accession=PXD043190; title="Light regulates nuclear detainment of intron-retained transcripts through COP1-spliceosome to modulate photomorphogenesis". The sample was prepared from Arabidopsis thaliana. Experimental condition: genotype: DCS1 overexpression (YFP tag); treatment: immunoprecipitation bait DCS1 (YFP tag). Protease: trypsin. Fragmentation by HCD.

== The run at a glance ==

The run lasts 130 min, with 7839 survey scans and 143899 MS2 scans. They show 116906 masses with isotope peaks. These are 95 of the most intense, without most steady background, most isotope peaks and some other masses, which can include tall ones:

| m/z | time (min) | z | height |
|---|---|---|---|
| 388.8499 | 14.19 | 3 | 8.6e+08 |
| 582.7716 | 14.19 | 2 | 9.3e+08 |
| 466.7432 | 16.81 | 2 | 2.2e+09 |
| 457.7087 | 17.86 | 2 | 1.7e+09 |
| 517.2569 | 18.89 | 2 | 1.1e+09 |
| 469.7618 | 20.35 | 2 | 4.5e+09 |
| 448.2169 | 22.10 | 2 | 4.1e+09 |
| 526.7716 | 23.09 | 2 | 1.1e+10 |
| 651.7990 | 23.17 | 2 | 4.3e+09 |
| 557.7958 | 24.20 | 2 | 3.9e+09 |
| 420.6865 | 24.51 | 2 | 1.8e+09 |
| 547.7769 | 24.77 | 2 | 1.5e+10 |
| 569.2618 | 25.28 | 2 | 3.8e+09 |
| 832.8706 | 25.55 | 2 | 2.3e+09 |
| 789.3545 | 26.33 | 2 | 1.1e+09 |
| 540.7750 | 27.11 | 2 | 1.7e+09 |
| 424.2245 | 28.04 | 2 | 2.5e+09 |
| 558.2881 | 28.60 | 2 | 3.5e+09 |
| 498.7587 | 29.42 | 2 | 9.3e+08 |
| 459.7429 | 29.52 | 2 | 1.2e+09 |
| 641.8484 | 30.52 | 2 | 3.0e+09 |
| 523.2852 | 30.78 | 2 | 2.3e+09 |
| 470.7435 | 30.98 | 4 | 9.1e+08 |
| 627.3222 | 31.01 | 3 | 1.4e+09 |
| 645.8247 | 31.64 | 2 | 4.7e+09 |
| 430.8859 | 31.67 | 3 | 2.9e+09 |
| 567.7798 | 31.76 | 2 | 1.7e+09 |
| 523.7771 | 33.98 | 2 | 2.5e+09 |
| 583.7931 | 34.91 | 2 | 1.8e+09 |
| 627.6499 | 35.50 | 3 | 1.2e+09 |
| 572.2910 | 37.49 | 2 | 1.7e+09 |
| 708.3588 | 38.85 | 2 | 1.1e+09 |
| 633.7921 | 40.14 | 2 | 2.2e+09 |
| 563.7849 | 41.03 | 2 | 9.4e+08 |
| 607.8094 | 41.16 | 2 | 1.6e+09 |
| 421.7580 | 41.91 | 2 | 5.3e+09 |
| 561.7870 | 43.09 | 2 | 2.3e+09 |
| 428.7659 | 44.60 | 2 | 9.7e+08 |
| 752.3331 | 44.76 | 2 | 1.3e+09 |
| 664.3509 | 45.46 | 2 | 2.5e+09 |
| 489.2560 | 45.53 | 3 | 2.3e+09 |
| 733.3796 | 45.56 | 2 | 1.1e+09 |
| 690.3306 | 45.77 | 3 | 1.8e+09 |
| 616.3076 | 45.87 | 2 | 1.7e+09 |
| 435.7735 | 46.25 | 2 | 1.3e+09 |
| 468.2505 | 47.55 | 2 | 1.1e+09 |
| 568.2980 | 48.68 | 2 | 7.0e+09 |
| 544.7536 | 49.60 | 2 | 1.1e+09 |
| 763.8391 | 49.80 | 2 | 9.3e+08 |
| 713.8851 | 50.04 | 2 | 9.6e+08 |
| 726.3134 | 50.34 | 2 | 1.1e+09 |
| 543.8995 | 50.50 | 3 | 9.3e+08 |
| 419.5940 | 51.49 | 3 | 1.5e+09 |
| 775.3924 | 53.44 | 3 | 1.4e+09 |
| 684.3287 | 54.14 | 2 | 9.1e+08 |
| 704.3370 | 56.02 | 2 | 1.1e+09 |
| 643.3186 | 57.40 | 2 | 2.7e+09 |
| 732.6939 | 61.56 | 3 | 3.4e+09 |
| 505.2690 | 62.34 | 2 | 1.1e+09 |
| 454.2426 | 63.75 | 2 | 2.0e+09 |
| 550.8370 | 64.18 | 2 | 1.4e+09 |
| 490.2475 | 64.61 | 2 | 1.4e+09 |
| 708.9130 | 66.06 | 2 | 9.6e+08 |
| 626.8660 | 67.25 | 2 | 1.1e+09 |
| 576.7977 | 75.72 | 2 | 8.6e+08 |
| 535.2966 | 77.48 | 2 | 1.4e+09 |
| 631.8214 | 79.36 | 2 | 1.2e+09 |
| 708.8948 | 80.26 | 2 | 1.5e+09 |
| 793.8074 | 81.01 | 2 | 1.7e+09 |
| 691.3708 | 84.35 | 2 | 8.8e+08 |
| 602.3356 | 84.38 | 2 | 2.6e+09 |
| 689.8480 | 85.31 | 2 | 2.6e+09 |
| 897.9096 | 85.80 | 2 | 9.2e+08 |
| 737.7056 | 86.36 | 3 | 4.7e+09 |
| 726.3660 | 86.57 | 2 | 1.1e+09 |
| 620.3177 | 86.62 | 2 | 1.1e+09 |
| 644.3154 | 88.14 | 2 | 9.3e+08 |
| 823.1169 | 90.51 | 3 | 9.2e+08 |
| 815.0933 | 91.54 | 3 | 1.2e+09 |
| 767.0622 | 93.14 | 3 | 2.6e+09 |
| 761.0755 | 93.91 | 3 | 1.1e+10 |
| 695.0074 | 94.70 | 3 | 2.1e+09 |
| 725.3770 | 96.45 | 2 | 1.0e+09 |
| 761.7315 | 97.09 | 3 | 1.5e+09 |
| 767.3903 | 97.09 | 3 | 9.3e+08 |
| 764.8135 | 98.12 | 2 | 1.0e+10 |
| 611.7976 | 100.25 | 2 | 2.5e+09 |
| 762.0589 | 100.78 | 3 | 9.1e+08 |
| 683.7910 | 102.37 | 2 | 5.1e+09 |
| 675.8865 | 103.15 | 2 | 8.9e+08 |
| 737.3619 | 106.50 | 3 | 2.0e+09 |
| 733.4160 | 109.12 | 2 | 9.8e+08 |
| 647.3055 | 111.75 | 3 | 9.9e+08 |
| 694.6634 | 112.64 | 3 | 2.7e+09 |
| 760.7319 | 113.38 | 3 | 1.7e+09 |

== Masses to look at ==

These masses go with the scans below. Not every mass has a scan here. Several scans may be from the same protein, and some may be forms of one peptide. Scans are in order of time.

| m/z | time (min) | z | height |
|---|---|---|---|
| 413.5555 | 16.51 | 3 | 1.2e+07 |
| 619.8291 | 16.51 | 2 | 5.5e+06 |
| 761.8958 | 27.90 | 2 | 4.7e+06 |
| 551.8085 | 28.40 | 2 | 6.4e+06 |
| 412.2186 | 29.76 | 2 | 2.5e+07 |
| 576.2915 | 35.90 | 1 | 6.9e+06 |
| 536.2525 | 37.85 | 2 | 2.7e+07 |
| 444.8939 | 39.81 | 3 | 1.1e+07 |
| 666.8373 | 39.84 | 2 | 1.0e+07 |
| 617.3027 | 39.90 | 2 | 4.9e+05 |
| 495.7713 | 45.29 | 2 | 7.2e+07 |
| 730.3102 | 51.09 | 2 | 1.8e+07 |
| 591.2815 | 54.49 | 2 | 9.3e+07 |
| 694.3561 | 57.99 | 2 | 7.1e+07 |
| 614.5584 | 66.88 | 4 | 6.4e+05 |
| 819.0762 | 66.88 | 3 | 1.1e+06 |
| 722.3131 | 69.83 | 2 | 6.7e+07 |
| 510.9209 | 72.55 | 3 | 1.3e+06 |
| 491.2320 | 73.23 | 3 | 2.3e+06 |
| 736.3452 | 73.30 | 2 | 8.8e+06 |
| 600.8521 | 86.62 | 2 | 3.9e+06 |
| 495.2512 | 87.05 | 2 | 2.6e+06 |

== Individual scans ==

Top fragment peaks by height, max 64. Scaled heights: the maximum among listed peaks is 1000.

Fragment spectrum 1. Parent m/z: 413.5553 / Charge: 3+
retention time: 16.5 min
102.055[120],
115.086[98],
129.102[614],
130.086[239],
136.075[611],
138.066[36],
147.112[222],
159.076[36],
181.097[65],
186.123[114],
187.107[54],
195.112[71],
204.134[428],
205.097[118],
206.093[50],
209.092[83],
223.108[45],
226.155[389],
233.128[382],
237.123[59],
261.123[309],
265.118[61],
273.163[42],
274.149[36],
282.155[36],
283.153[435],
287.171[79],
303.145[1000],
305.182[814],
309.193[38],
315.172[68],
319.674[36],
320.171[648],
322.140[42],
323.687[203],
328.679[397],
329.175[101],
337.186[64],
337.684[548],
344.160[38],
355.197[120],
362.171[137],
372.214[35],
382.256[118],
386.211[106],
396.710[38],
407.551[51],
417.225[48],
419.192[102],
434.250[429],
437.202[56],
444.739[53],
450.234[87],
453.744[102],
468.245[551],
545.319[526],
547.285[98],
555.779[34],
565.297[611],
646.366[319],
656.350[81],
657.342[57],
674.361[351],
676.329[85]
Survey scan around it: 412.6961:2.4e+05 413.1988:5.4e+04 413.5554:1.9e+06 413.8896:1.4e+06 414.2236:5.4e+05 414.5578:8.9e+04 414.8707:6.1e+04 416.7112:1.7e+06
Proposed peptide: YRPKEPYTGK
Estimated confidence: confident
Explained peaks:
102.055,immonium E
129.102,y1-H2O+
130.086,y1-NH3+
136.075,immonium Y
147.112,y1+
159.076,internal-TG
186.123,y2-H2O+
187.107,y2-NH3+
204.134,y2+
226.155,internal-PK
233.128,internal-PY-CO
237.123,internal-YT-CO
261.123,internal-PY
265.118,internal-YT
273.163,b4++
274.149,y5-H2O++
283.153,y5++
287.171,y3-H2O+
303.145,b2-NH3+
305.182,y3+
320.171,b2+
322.140,internal-YTG
328.679,b5-H2O++
329.175,b5-NH3++
337.186,internal-PKE-H2O
337.684,b5++
344.160,internal-PYT-H2O
355.197,internal-PKE
362.171,internal-PYT
382.256,internal-RPK
386.211,b6++
407.551,parent-H2O+++
417.225,b3+
419.192,internal-PYTG
450.234,y4-H2O+
468.245,y4+
545.319,b4+
547.285,y5-H2O+
565.297,y5+
646.366,a5+
656.350,b5-H2O+
674.361,b5+
676.329,y6-H2O+

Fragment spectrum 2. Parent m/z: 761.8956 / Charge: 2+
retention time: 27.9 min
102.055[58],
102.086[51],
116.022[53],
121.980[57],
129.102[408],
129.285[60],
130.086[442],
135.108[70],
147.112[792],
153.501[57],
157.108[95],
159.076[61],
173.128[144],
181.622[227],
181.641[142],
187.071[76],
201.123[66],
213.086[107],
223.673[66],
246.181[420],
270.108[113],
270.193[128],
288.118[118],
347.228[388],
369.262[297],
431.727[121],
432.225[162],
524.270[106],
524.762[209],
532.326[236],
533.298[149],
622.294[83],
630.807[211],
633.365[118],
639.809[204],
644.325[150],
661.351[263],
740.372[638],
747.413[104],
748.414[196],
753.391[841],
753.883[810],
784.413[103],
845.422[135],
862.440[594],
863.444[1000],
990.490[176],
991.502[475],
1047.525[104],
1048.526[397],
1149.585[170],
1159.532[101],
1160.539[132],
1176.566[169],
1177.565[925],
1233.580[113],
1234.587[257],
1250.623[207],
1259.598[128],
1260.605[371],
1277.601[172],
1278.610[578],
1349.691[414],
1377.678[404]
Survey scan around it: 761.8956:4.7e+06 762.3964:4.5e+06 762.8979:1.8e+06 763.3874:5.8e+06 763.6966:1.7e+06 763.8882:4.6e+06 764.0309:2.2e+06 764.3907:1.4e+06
Proposed peptide: RLVYTNDQGETVK
Estimated confidence: confident
Explained peaks:
102.055,immonium E
129.102,y1-H2O+
130.086,y1-NH3+
147.112,y1+
159.076,internal-GE-CO
173.128,internal-TV-CO
187.071,internal-GE
201.123,internal-TV
246.181,y2+
270.108,internal-GET-H2O
270.193,b2+
288.118,internal-GET
347.228,y3+
369.262,b3+
431.727,b7++
524.270,b9++
532.326,b4+
533.298,y5+
630.807,b11-NH3++
633.365,b5+
644.325,y6-NH3+
661.351,y6+
747.413,b6+
753.391,parent-NH3++
845.422,b7-NH3+
862.440,b7+
990.490,b8+
1047.525,b9+
1159.532,b10-NH3+
1160.539,b10-NH3+ 13C
1176.566,b10+
1259.598,b11-H2O+
1260.605,b11-NH3+
1277.601,b11+

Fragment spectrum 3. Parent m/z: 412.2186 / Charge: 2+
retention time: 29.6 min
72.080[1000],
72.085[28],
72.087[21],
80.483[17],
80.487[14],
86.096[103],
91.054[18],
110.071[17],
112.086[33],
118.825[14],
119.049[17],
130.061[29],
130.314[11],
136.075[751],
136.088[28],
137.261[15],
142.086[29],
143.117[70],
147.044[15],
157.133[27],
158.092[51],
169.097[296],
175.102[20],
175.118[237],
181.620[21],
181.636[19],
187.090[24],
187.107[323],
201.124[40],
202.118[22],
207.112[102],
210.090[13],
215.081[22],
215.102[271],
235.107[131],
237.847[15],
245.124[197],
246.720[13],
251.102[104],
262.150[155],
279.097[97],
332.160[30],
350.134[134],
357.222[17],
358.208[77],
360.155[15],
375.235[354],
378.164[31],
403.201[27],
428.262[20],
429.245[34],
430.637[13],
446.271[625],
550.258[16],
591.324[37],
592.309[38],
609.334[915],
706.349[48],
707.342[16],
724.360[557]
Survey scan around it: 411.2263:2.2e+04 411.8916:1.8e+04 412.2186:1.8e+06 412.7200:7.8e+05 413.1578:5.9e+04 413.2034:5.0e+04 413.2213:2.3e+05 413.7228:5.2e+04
Proposed peptide: VDYAISR
Estimated confidence: confident
Explained peaks:
72.080,immonium V
86.096,immonium L/I
112.086,immonium R-NH3
136.075,immonium Y
158.092,y1-NH3+
175.118,y1+
187.107,a2+
201.124,internal-IS
207.112,internal-YA-CO
215.102,b2+
235.107,internal-YA
245.124,y2-NH3+
251.102,internal-DY-CO
262.150,y2+
279.097,internal-DY
350.134,internal-DYA
357.222,y3-H2O+
358.208,y3-NH3+
360.155,b3-H2O+
375.235,y3+
378.164,b3+
428.262,y4-H2O+
429.245,y4-NH3+
446.271,y4+
591.324,y5-H2O+
592.309,y5-NH3+
609.334,y5+
706.349,y6-H2O+
724.360,y6+

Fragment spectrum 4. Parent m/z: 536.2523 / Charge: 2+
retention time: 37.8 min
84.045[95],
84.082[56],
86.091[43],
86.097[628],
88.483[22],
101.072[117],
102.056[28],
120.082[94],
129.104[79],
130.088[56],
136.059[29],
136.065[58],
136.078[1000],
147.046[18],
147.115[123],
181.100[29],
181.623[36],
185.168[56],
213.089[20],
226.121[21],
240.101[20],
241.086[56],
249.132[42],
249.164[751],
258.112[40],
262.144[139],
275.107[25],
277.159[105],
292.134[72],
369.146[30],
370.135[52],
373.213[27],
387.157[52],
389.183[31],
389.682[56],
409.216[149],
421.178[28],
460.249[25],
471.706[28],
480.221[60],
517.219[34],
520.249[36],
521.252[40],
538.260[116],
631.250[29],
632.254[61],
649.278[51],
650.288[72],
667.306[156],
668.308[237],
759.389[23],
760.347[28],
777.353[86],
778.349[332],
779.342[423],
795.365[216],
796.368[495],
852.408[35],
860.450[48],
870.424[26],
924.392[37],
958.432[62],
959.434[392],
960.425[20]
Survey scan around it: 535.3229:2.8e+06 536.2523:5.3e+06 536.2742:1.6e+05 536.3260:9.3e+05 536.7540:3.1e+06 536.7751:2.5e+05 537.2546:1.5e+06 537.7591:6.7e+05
Proposed peptide: LYQEEFDK
Estimated confidence: confident
Explained peaks:
84.045,immonium E-H2O
84.082,immonium K-NH3
86.097,immonium L/I
101.072,immonium Q
102.056,immonium E
120.082,immonium F
129.104,y1-H2O+
130.088,y1-NH3+
136.078,immonium Y
147.115,y1+
240.101,internal-QE-H2O
249.164,a2+
258.112,internal-QE
262.144,y2+
277.159,b2+
292.134,internal-YQ
369.146,internal-QEE-H2O
387.157,internal-QEE
389.183,y6-H2O++
409.216,y3+
421.178,internal-YQE
520.249,y4-H2O+
538.260,y4+
667.306,y5+
777.353,y6-H2O+
795.365,y6+
958.432,y7+

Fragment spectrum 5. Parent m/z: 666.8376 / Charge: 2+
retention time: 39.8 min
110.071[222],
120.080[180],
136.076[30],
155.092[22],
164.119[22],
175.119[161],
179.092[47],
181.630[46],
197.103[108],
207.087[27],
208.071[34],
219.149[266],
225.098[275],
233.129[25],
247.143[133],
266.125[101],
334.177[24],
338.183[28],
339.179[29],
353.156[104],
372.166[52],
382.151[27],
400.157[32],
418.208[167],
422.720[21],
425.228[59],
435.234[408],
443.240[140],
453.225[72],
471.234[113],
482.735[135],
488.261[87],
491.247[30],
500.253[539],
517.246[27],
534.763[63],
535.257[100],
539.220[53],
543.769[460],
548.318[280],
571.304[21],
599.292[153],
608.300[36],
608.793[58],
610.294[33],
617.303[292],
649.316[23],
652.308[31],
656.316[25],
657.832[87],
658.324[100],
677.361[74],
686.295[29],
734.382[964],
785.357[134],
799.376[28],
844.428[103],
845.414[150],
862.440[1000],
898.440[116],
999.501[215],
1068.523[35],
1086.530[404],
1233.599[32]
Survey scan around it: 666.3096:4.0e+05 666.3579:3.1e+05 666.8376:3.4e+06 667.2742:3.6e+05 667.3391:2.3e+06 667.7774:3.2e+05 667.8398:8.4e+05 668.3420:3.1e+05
Proposed peptide: VFSHQGEIPYR
Estimated confidence: confident
Explained peaks:
110.071,immonium H
120.080,immonium F
136.076,immonium Y
175.119,y1+
197.103,internal-SH-CO
207.087,internal-SH-H2O
219.149,a2+
225.098,internal-SH
247.143,b2+
266.125,internal-HQ
334.177,b3+
338.183,y2+
353.156,internal-SHQ
372.166,internal-FSH
418.208,y3-NH3+
422.720,y7-H2O++
435.234,y3+
443.240,a4+
453.225,b4-H2O+
471.234,b4+
491.247,y8-H2O++
500.253,y8++
534.763,y9-H2O++
535.257,y9-NH3++
543.769,y9++
548.318,y4+
599.292,b5+
608.300,y10-H2O++
608.793,y10-NH3++
617.303,y10++
656.316,b6+
657.832,parent-H2O++
658.324,parent-NH3++
677.361,y5+
734.382,y6+
785.357,b7+
844.428,y7-H2O+
845.414,y7-NH3+
862.440,y7+
898.440,b8+
999.501,y8+
1068.523,y9-H2O+
1086.530,y9+
1233.599,y10+

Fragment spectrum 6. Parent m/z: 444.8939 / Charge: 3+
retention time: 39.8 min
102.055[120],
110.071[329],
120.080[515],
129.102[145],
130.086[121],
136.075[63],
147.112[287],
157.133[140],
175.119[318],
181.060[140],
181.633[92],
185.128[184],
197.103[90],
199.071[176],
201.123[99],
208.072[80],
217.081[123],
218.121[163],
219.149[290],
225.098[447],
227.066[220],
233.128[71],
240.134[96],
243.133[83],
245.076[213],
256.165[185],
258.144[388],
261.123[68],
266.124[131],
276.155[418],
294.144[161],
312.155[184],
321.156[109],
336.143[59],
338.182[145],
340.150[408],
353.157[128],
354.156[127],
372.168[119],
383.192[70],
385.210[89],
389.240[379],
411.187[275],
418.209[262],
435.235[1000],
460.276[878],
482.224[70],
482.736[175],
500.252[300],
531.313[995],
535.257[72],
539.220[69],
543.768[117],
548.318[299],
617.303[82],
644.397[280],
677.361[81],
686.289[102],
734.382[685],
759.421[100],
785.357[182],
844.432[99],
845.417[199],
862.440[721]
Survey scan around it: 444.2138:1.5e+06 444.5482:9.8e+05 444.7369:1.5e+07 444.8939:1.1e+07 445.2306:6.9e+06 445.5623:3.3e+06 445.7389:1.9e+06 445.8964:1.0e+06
Same neutral mass as scan 5, in a different charge state and at about the same time. Shared peaks include scan 5's y3+, y4+, y5+, y6+, y7+, y8++, y9++ and y10++.
Proposed peptide: VFSHQGEIPYR
Estimated confidence: confident
Explained peaks:
102.055,immonium E
110.071,immonium H
120.080,immonium F
136.075,immonium Y
175.119,y1+
197.103,internal-SH-CO
218.121,y3++
219.149,a2+
225.098,internal-SH
233.128,internal-PY-CO
243.133,internal-EI
261.123,internal-PY
266.124,internal-HQ
321.156,y2-NH3+
338.182,y2+
353.157,internal-SHQ
354.156,internal-FSH-H2O
372.168,internal-FSH
418.209,y3-NH3+
435.235,y3+
500.252,y8++
535.257,y9-NH3++
543.768,y9++
548.318,y4+
617.303,y10++
677.361,y5+
734.382,y6+
785.357,b7+
844.432,y7-H2O+
845.417,y7-NH3+
862.440,y7+
Probable co-eluting peptide: EDLAALEK, 2+, precursor 444.74. Ions: y1+ 147.112, b2+ 245.076, y2+ 276.155, y3+ 389.240, y4+ 460.276, y5+ 531.313, y6+ 644.397, y7+ 759.421

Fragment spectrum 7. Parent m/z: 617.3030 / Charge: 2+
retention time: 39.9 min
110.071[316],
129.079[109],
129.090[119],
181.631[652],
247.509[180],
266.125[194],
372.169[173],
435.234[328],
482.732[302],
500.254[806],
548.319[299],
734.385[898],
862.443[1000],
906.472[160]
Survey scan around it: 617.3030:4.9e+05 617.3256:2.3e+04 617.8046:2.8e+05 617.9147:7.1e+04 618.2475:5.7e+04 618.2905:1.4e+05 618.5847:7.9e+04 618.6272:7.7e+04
Compared with scan 6, the neutral mass is about 99.07 Da lighter. Shared peaks include that scan's y3+, y4+, y6+, y7+ and y8++.
Proposed peptide: FSHQGEIPYR
Estimated confidence: confident
Explained peaks:
110.071,immonium H
266.125,internal-HQ
372.169,b3+
435.234,y3+
500.254,y8++
548.319,y4+
734.385,y6+
862.443,y7+

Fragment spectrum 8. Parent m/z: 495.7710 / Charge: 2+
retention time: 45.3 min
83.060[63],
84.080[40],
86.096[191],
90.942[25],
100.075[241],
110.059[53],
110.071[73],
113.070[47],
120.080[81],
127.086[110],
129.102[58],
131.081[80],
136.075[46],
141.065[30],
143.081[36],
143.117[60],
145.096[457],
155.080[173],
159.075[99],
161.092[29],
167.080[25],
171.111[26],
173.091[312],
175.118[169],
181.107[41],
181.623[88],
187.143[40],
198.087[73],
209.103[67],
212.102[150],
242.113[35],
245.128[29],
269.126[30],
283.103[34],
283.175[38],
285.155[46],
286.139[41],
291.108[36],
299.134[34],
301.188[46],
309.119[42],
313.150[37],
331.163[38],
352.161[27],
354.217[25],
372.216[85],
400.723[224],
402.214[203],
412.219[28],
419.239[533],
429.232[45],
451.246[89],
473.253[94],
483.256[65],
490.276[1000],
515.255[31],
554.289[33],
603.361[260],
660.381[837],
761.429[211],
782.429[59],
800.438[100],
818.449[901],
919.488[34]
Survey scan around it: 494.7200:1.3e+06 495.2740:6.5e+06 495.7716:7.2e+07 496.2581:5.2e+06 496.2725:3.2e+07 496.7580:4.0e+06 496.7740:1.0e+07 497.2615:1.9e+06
Proposed peptide: ATGTGIAPFR
Estimated confidence: confident
Explained peaks:
86.096,immonium L/I
120.080,immonium F
131.081,internal-TG-CO
141.065,internal-TG-H2O
143.117,internal-GI-CO
145.096,a2+
155.080,b2-H2O+
159.075,internal-TG
171.111,internal-GI
173.091,b2+
175.118,y1+
212.102,b3-H2O+
245.128,internal-PF
313.150,b4-H2O+
331.163,b4+
372.216,y7-H2O++
400.723,y8-H2O++
402.214,y3-NH3+
419.239,y3+
451.246,y9-H2O++
473.253,y4-NH3+
483.256,b6-H2O+
490.276,y4+
554.289,b7-H2O+
603.361,y5+
660.381,y6+
761.429,y7+
800.438,y8-H2O+
818.449,y8+

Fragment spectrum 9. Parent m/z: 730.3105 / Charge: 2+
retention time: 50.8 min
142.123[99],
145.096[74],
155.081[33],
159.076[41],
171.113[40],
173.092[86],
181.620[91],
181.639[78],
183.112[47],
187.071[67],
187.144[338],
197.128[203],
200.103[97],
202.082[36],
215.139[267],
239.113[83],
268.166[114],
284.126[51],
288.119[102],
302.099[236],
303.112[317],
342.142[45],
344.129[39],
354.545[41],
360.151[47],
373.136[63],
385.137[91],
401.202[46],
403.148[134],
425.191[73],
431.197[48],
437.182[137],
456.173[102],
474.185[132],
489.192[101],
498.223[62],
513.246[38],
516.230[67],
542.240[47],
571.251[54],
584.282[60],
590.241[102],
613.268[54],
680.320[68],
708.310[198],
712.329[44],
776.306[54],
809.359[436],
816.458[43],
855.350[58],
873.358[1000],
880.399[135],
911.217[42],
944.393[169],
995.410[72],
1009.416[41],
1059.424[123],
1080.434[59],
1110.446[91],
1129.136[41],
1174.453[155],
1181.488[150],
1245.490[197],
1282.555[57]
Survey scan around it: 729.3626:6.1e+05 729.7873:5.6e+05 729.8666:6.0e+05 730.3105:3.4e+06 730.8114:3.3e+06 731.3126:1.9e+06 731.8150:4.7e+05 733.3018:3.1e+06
Proposed peptide: ITADDAPGETWHM(ox)
Estimated confidence: fairly confident
Explained peaks:
145.096,internal-TA-CO
155.081,internal-PG
159.076,internal-AD-CO
173.092,internal-TA
187.071,internal-AD
187.144,a2+
197.128,b2-H2O+
215.139,b2+
239.113,y2-CH4SO+
268.166,b3-H2O+
284.126,internal-DAP
288.119,internal-TAD
302.099,internal-ADD
303.112,y2+
373.136,internal-ADDA
401.202,b4+
403.148,internal-TADD
425.191,y3-CH4SO+
437.182,y7++
489.192,y3+
498.223,b5-H2O+
516.230,b5+
571.251,internal-PGETW
590.241,y4+
708.310,internal-PGETWH
776.306,y6+
809.359,y7-CH4SO+
855.350,y7-H2O+
873.358,y7+
880.399,y8-CH4SO+
944.393,y8+
1059.424,y9+
1110.446,y10-CH4SO+
1174.453,y10+
1181.488,y11-CH4SO+
1245.490,y11+

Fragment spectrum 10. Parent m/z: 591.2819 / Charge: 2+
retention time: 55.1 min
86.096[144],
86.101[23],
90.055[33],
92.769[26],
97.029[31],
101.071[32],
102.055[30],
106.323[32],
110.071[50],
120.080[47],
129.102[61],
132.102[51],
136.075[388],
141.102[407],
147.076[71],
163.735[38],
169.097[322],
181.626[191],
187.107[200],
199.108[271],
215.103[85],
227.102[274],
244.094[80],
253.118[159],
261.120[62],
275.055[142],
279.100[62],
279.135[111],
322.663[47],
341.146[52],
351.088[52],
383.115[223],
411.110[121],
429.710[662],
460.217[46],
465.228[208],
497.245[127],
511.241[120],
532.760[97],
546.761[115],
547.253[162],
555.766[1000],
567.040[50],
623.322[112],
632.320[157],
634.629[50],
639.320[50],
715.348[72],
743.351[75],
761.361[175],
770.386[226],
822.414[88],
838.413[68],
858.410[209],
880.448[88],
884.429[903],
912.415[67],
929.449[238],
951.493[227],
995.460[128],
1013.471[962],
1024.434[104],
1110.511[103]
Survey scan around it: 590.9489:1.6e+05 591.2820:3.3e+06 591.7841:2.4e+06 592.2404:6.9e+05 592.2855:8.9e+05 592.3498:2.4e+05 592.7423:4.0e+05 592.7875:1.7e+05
Proposed peptide: APENFRVDYA
Estimated confidence: confident
Explained peaks:
90.055,y1+
102.055,immonium E
120.080,immonium F
136.075,immonium Y
141.102,a2+
169.097,b2+
187.107,internal-VD-CO
199.108,internal-PE-CO
215.103,internal-VD
227.102,internal-PE
244.094,internal-EN
253.118,y2+
279.100,internal-DY
341.146,internal-PEN
465.228,b8++
546.761,b9++
547.253,y9-NH3++
555.766,y9++
623.322,y5+
715.348,b6+
770.386,y6+
884.429,y7+
912.415,b8-NH3+
929.449,b8+
995.460,y8-H2O+
1013.471,y8+
1110.511,y9+

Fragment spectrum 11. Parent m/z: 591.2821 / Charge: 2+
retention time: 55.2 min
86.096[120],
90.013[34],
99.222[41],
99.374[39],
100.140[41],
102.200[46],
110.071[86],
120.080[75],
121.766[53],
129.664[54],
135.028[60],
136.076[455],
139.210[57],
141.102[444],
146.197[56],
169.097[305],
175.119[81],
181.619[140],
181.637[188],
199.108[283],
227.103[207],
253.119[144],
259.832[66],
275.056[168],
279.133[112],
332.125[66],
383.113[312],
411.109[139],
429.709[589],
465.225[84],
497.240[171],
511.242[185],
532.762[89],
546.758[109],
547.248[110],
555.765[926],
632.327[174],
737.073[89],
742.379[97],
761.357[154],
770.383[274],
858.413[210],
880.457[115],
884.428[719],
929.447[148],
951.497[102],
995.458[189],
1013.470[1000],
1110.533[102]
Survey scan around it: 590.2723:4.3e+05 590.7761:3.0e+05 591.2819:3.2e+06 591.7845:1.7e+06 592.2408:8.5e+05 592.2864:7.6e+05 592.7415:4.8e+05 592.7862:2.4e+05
Same precursor as scan 10 and at about the same time. Shared peaks include scan 10's b8++, b9++, y2+, y6+, y7+, y8+, y9+ and y9++.
Proposed peptide: APENFRVDYA
Estimated confidence: confident
Explained peaks:
120.080,immonium F
136.076,immonium Y
141.102,a2+
169.097,b2+
199.108,internal-PE-CO
227.103,internal-PE
253.119,y2+
465.225,b8++
546.758,b9++
547.248,y9-NH3++
555.765,y9++
770.383,y6+
884.428,y7+
929.447,b8+
995.458,y8-H2O+
1013.470,y8+
1110.533,y9+

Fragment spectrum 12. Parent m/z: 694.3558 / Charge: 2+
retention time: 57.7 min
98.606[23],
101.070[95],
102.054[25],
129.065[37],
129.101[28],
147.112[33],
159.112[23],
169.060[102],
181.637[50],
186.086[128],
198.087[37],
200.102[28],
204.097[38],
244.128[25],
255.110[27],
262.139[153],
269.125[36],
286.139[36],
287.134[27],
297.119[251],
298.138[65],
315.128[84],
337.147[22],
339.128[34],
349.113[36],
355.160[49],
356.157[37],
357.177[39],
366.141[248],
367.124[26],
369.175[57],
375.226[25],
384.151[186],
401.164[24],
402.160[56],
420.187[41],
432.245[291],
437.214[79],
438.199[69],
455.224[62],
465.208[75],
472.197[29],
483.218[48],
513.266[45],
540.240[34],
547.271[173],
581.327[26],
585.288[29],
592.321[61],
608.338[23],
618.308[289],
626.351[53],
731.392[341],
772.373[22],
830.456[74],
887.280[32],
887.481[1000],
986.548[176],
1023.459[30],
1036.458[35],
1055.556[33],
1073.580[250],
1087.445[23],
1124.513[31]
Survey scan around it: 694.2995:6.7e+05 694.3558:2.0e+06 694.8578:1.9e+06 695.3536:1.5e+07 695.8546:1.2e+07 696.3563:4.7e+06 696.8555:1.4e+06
Proposed peptide: EGQSVGVIADGIDK
Estimated confidence: confident
Explained peaks:
101.070,immonium Q
102.054,a1+
129.101,y1-H2O+
147.112,y1+
169.060,b2-H2O+
186.086,internal-GQ
244.128,y2-H2O+
262.139,y2+
286.139,internal-DGI
287.134,a3+
297.119,b3-H2O+
315.128,b3+
357.177,internal-IADG
375.226,y3+
384.151,b4-H2O+
401.164,internal-DGID
402.160,b4+
432.245,y4+
483.218,b5-H2O+
540.240,b6-H2O+
547.271,y5+
592.321,y12-H2O++
618.308,y6+
731.392,y7+
830.456,y8+
887.481,y9+
986.548,y10+
1073.580,y11+

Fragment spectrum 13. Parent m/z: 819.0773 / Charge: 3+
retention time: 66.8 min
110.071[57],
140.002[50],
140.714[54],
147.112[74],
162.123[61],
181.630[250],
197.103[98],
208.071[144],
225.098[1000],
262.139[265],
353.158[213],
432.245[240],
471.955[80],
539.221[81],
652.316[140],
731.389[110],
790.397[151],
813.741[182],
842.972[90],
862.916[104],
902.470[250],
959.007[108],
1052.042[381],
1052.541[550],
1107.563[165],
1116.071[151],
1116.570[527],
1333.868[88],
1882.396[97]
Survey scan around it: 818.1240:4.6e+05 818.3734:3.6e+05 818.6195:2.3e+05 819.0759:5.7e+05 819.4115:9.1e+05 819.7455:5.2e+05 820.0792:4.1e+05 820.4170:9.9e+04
Relative to scan 12, the neutral mass is about 1067.51 Da heavier. Shared peaks include that scan's y1+, y2+, y4+ and y7+.
Proposed peptide: SHQGEIPYREGQSVGVIADGIDK
Estimated confidence: fairly confident
Explained peaks:
110.071,immonium H
147.112,y1+
197.103,a2+
225.098,b2+
262.139,y2+
353.158,b3+
432.245,y4+
539.221,b5+
652.316,b6+
731.389,y7+
862.916,b16++
902.470,y17++
959.007,y18++
1052.042,y20++
1052.541,y20++ 13C
1107.563,y21-NH3++
1116.071,y21++

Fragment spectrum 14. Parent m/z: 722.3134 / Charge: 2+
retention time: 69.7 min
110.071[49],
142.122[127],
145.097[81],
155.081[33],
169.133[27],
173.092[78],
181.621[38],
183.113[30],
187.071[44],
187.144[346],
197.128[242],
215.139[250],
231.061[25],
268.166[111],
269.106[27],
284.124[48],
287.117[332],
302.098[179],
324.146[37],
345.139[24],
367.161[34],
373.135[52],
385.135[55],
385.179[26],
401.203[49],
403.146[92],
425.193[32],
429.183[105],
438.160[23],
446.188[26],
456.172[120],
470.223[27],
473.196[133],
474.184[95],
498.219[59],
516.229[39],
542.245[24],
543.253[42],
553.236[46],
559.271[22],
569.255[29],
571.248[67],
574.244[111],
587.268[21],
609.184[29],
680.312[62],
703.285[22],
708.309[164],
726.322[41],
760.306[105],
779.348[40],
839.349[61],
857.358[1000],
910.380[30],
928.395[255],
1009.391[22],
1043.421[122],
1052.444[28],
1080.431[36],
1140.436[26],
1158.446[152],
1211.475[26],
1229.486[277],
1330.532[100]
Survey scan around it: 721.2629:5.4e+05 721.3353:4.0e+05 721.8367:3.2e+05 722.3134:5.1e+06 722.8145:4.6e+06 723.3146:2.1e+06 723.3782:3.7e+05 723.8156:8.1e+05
Against scan 9, this peptide measures about 15.99 Da lighter. Recurring here: scan 9's b2+, b4+ and b5+. Shifted by that mass: that scan's y2+ to 287.117, y3+ to 473.196, y4+ to 574.244, y6+ to 760.306, y7+ to 857.358.
Proposed peptide: ITADDAPGETWHM
Estimated confidence: confident
Explained peaks:
110.071,immonium H
145.097,internal-TA-CO
155.081,internal-PG
173.092,internal-TA
187.071,internal-AD
187.144,a2+
197.128,b2-H2O+
215.139,b2+
231.061,internal-DD
268.166,b3-H2O+
269.106,y2-H2O+
284.124,internal-DAP
287.117,y2+
302.098,internal-ADD
324.146,internal-WH
373.135,internal-ADDA
401.203,b4+
403.146,internal-TADD
425.193,internal-TWH
429.183,y7++
473.196,y3+
498.219,b5-H2O+
516.229,b5+
559.271,a6+
569.255,b6-H2O+
571.248,internal-PGETW
574.244,y4+
587.268,b6+
703.285,y5+
708.309,internal-PGETWH
760.306,y6+
839.349,y7-H2O+
857.358,y7+
910.380,y8-H2O+
928.395,y8+
1043.421,y9+
1140.436,y10-H2O+
1158.446,y10+
1211.475,y11-H2O+
1229.486,y11+
1330.532,y12+

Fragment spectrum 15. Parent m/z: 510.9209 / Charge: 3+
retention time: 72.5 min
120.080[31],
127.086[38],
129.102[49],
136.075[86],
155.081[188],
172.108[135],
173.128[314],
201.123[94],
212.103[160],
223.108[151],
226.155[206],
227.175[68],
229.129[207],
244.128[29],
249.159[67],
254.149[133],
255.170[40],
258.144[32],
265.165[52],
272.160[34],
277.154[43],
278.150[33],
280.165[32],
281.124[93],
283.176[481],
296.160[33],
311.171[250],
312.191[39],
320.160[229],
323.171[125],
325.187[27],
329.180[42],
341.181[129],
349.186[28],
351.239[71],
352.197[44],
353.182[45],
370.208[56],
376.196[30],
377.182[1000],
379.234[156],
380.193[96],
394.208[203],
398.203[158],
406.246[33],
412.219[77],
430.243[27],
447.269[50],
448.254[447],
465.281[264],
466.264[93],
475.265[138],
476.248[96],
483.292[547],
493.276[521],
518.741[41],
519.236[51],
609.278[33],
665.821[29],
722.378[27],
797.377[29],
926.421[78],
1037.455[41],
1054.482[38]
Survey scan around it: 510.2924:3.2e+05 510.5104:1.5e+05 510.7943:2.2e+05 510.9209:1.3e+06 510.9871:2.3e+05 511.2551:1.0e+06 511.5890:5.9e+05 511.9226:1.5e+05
Proposed peptide: SLLYQEEFDKMK
Estimated confidence: fairly confident
Explained peaks:
120.080,immonium F
129.102,y1-H2O+
136.075,immonium Y
173.128,a2+
201.123,b2+
278.150,y2+
406.246,y3+
518.741,y8-H2O++
519.236,y8-NH3++
609.278,y9++
665.821,y10++
797.377,y6+
926.421,y7+
1037.455,y8-NH3+
1054.482,y8+

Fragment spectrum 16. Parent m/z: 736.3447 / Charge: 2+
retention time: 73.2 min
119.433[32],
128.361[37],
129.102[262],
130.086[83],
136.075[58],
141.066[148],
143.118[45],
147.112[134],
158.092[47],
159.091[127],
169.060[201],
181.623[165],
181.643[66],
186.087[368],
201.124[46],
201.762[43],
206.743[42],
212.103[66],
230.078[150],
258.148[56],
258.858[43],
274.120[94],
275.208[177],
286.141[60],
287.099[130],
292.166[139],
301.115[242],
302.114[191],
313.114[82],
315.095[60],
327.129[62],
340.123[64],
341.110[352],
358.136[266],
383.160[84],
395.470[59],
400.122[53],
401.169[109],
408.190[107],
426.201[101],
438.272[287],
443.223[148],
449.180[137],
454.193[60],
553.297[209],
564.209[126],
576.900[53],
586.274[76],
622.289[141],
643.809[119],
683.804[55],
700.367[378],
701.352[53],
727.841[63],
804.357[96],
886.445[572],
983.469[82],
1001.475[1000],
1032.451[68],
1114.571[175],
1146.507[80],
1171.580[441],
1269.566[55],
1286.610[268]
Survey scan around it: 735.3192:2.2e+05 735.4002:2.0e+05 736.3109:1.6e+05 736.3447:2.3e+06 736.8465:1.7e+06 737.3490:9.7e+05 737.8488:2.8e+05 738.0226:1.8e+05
Proposed peptide: ANDGIDWFDYKK
Estimated confidence: confident
Explained peaks:
129.102,y1-H2O+
130.086,y1-NH3+
136.075,immonium Y
147.112,y1+
158.092,a2+
159.091,immonium W
169.060,b2-NH3+
186.087,b2+
230.078,internal-ND
274.120,internal-DW-CO
275.208,y2+
286.141,internal-DGI
287.099,internal-NDG
292.166,internal-YK
301.115,b3+
302.114,internal-DW
340.123,b4-H2O+
341.110,b4-NH3+
358.136,b4+
401.169,internal-DGID
438.272,y3+
449.180,internal-DWF
454.193,b5-NH3+
553.297,y4+
564.209,internal-DWFD
643.809,y10++
700.367,y5+
727.841,parent-NH3++
886.445,y6+
983.469,y7-H2O+
1001.475,y7+
1114.571,y8+
1171.580,y9+
1286.610,y10+

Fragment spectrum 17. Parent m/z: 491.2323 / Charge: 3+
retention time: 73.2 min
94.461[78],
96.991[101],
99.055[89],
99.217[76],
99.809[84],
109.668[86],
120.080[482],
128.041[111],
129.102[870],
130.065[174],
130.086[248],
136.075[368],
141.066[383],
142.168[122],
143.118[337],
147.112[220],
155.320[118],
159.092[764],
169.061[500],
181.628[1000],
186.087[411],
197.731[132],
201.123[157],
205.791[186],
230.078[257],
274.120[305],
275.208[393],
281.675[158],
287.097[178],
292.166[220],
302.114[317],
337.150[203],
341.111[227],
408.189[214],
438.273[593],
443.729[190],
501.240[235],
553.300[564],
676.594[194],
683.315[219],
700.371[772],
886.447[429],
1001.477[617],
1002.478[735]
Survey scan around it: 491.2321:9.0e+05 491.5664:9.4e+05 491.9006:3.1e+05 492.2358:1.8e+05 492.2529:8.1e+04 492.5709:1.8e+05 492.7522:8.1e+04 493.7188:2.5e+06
Same neutral mass as scan 16, at another charge and at about the same time. Recurring here: scan 16's b2+, y1+, y2+, y3+, y4+, y5+, y6+ and y7+.
Proposed peptide: ANDGIDWFDYKK
Estimated confidence: confident
Explained peaks:
120.080,immonium F
129.102,y1-H2O+
130.086,y1-NH3+
136.075,immonium Y
147.112,y1+
159.092,immonium W
169.061,b2-NH3+
186.087,b2+
230.078,internal-ND
274.120,internal-DW-CO
275.208,y2+
287.097,internal-NDG
292.166,internal-YK
302.114,internal-DW
341.111,b4-NH3+
438.273,y3+
443.729,y6++
501.240,y7++
553.300,y4+
700.371,y5+
886.447,y6+
1001.477,y7+
1002.478,y7+ 13C

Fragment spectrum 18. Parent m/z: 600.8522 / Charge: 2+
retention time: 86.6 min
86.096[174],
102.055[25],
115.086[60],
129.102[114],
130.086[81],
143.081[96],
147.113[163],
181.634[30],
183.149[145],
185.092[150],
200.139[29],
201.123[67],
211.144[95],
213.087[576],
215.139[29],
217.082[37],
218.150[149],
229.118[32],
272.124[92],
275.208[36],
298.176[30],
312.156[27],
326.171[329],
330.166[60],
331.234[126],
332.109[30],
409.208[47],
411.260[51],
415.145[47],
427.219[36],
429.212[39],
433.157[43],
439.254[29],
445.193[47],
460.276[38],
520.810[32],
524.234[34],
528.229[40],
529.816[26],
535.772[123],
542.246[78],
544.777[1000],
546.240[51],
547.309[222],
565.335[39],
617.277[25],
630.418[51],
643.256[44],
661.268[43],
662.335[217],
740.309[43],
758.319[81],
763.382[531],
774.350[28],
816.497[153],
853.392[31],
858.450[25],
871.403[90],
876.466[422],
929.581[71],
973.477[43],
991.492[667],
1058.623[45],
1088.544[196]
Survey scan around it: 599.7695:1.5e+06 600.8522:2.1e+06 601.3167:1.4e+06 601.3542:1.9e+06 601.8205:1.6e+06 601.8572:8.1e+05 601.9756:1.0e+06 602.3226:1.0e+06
Proposed peptide: AAELWELLKK
Estimated confidence: fairly confident
Explained peaks:
86.096,immonium L/I
102.055,immonium E
115.086,a2+
129.102,y1-H2O+
130.086,y1-NH3+
143.081,b2+
147.113,y1+
272.124,b3+
275.208,y2+
520.810,y8-H2O++
529.816,y8++
565.335,y9++
630.418,y5+
816.497,y6+
929.581,y7+
1058.623,y8+

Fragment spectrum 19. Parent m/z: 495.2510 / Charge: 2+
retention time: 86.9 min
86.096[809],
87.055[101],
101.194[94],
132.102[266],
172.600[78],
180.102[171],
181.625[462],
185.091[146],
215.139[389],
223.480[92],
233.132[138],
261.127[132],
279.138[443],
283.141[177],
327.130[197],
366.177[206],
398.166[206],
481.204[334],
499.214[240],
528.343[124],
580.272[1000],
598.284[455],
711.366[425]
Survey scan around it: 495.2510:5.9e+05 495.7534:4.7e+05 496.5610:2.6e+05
Proposed peptide: DPNATVIM(ox)L
Estimated confidence: confident
Explained peaks:
86.096,immonium L/I
87.055,immonium N
132.102,y1+
185.091,a2+
215.139,y2-CH4SO+
261.127,y2-H2O+
279.138,y2+
283.141,internal-PNA
327.130,b3+
398.166,b4+
481.204,b5-H2O+
499.214,b5+
528.343,y5-CH4SO+
580.272,b6-H2O+
598.284,b6+
711.366,b7+

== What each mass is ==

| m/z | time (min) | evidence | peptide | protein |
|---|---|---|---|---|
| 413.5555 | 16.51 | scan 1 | YRPKEPYTGK | LFNR2 |
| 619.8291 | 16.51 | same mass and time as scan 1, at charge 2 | YRPKEPYTGK | LFNR2 |
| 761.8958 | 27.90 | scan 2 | RLVYTNDQGETVK | LFNR2 |
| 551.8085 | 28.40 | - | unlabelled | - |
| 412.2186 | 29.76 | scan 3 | VDYAISR | LFNR2 |
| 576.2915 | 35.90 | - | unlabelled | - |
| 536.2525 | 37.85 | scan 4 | LYQEEFDK | LFNR2 |
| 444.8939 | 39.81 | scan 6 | VFSHQGEIPYR | LFNR2 |
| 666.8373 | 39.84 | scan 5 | VFSHQGEIPYR | LFNR2 |
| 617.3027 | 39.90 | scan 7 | FSHQGEIPYR | LFNR2 |
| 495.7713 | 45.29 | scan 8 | ATGTGIAPFR | LFNR2 |
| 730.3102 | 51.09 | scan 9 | ITADDAPGETWHM(ox) | LFNR2 |
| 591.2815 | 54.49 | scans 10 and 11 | APENFRVDYA | LFNR2 |
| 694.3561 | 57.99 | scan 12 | EGQSVGVIADGIDK | LFNR2 |
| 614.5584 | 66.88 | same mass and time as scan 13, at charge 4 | SHQGEIPYREGQSVGVIADGIDK | LFNR2 |
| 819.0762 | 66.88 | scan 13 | SHQGEIPYREGQSVGVIADGIDK | LFNR2 |
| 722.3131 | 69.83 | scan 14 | ITADDAPGETWHM | LFNR2 |
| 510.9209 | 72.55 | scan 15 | SLLYQEEFDKMK | LFNR2 |
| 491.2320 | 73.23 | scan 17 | ANDGIDWFDYKK | LFNR2 |
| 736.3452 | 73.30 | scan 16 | ANDGIDWFDYKK | LFNR2 |
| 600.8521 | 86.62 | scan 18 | AAELWELLKK | LFNR2 |
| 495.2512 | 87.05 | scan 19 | DPNATVIM(ox)L | LFNR2 |

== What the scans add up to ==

- Scans 1, 2, 3, 4, 5, 6, 7, 8, 9, 10, 11, 12, 13, 14, 15, 16, 17, 18 and 19: 15 peptides of Ferredoxin--NADP reductase, leaf isozyme 2, chloroplastic (LFNR2, Q8W493). These scans cover residues 87-96, 103-140, 172-184, 215-233, 264-275, 278-290, 310-319 and 345-356 of its 369 residues.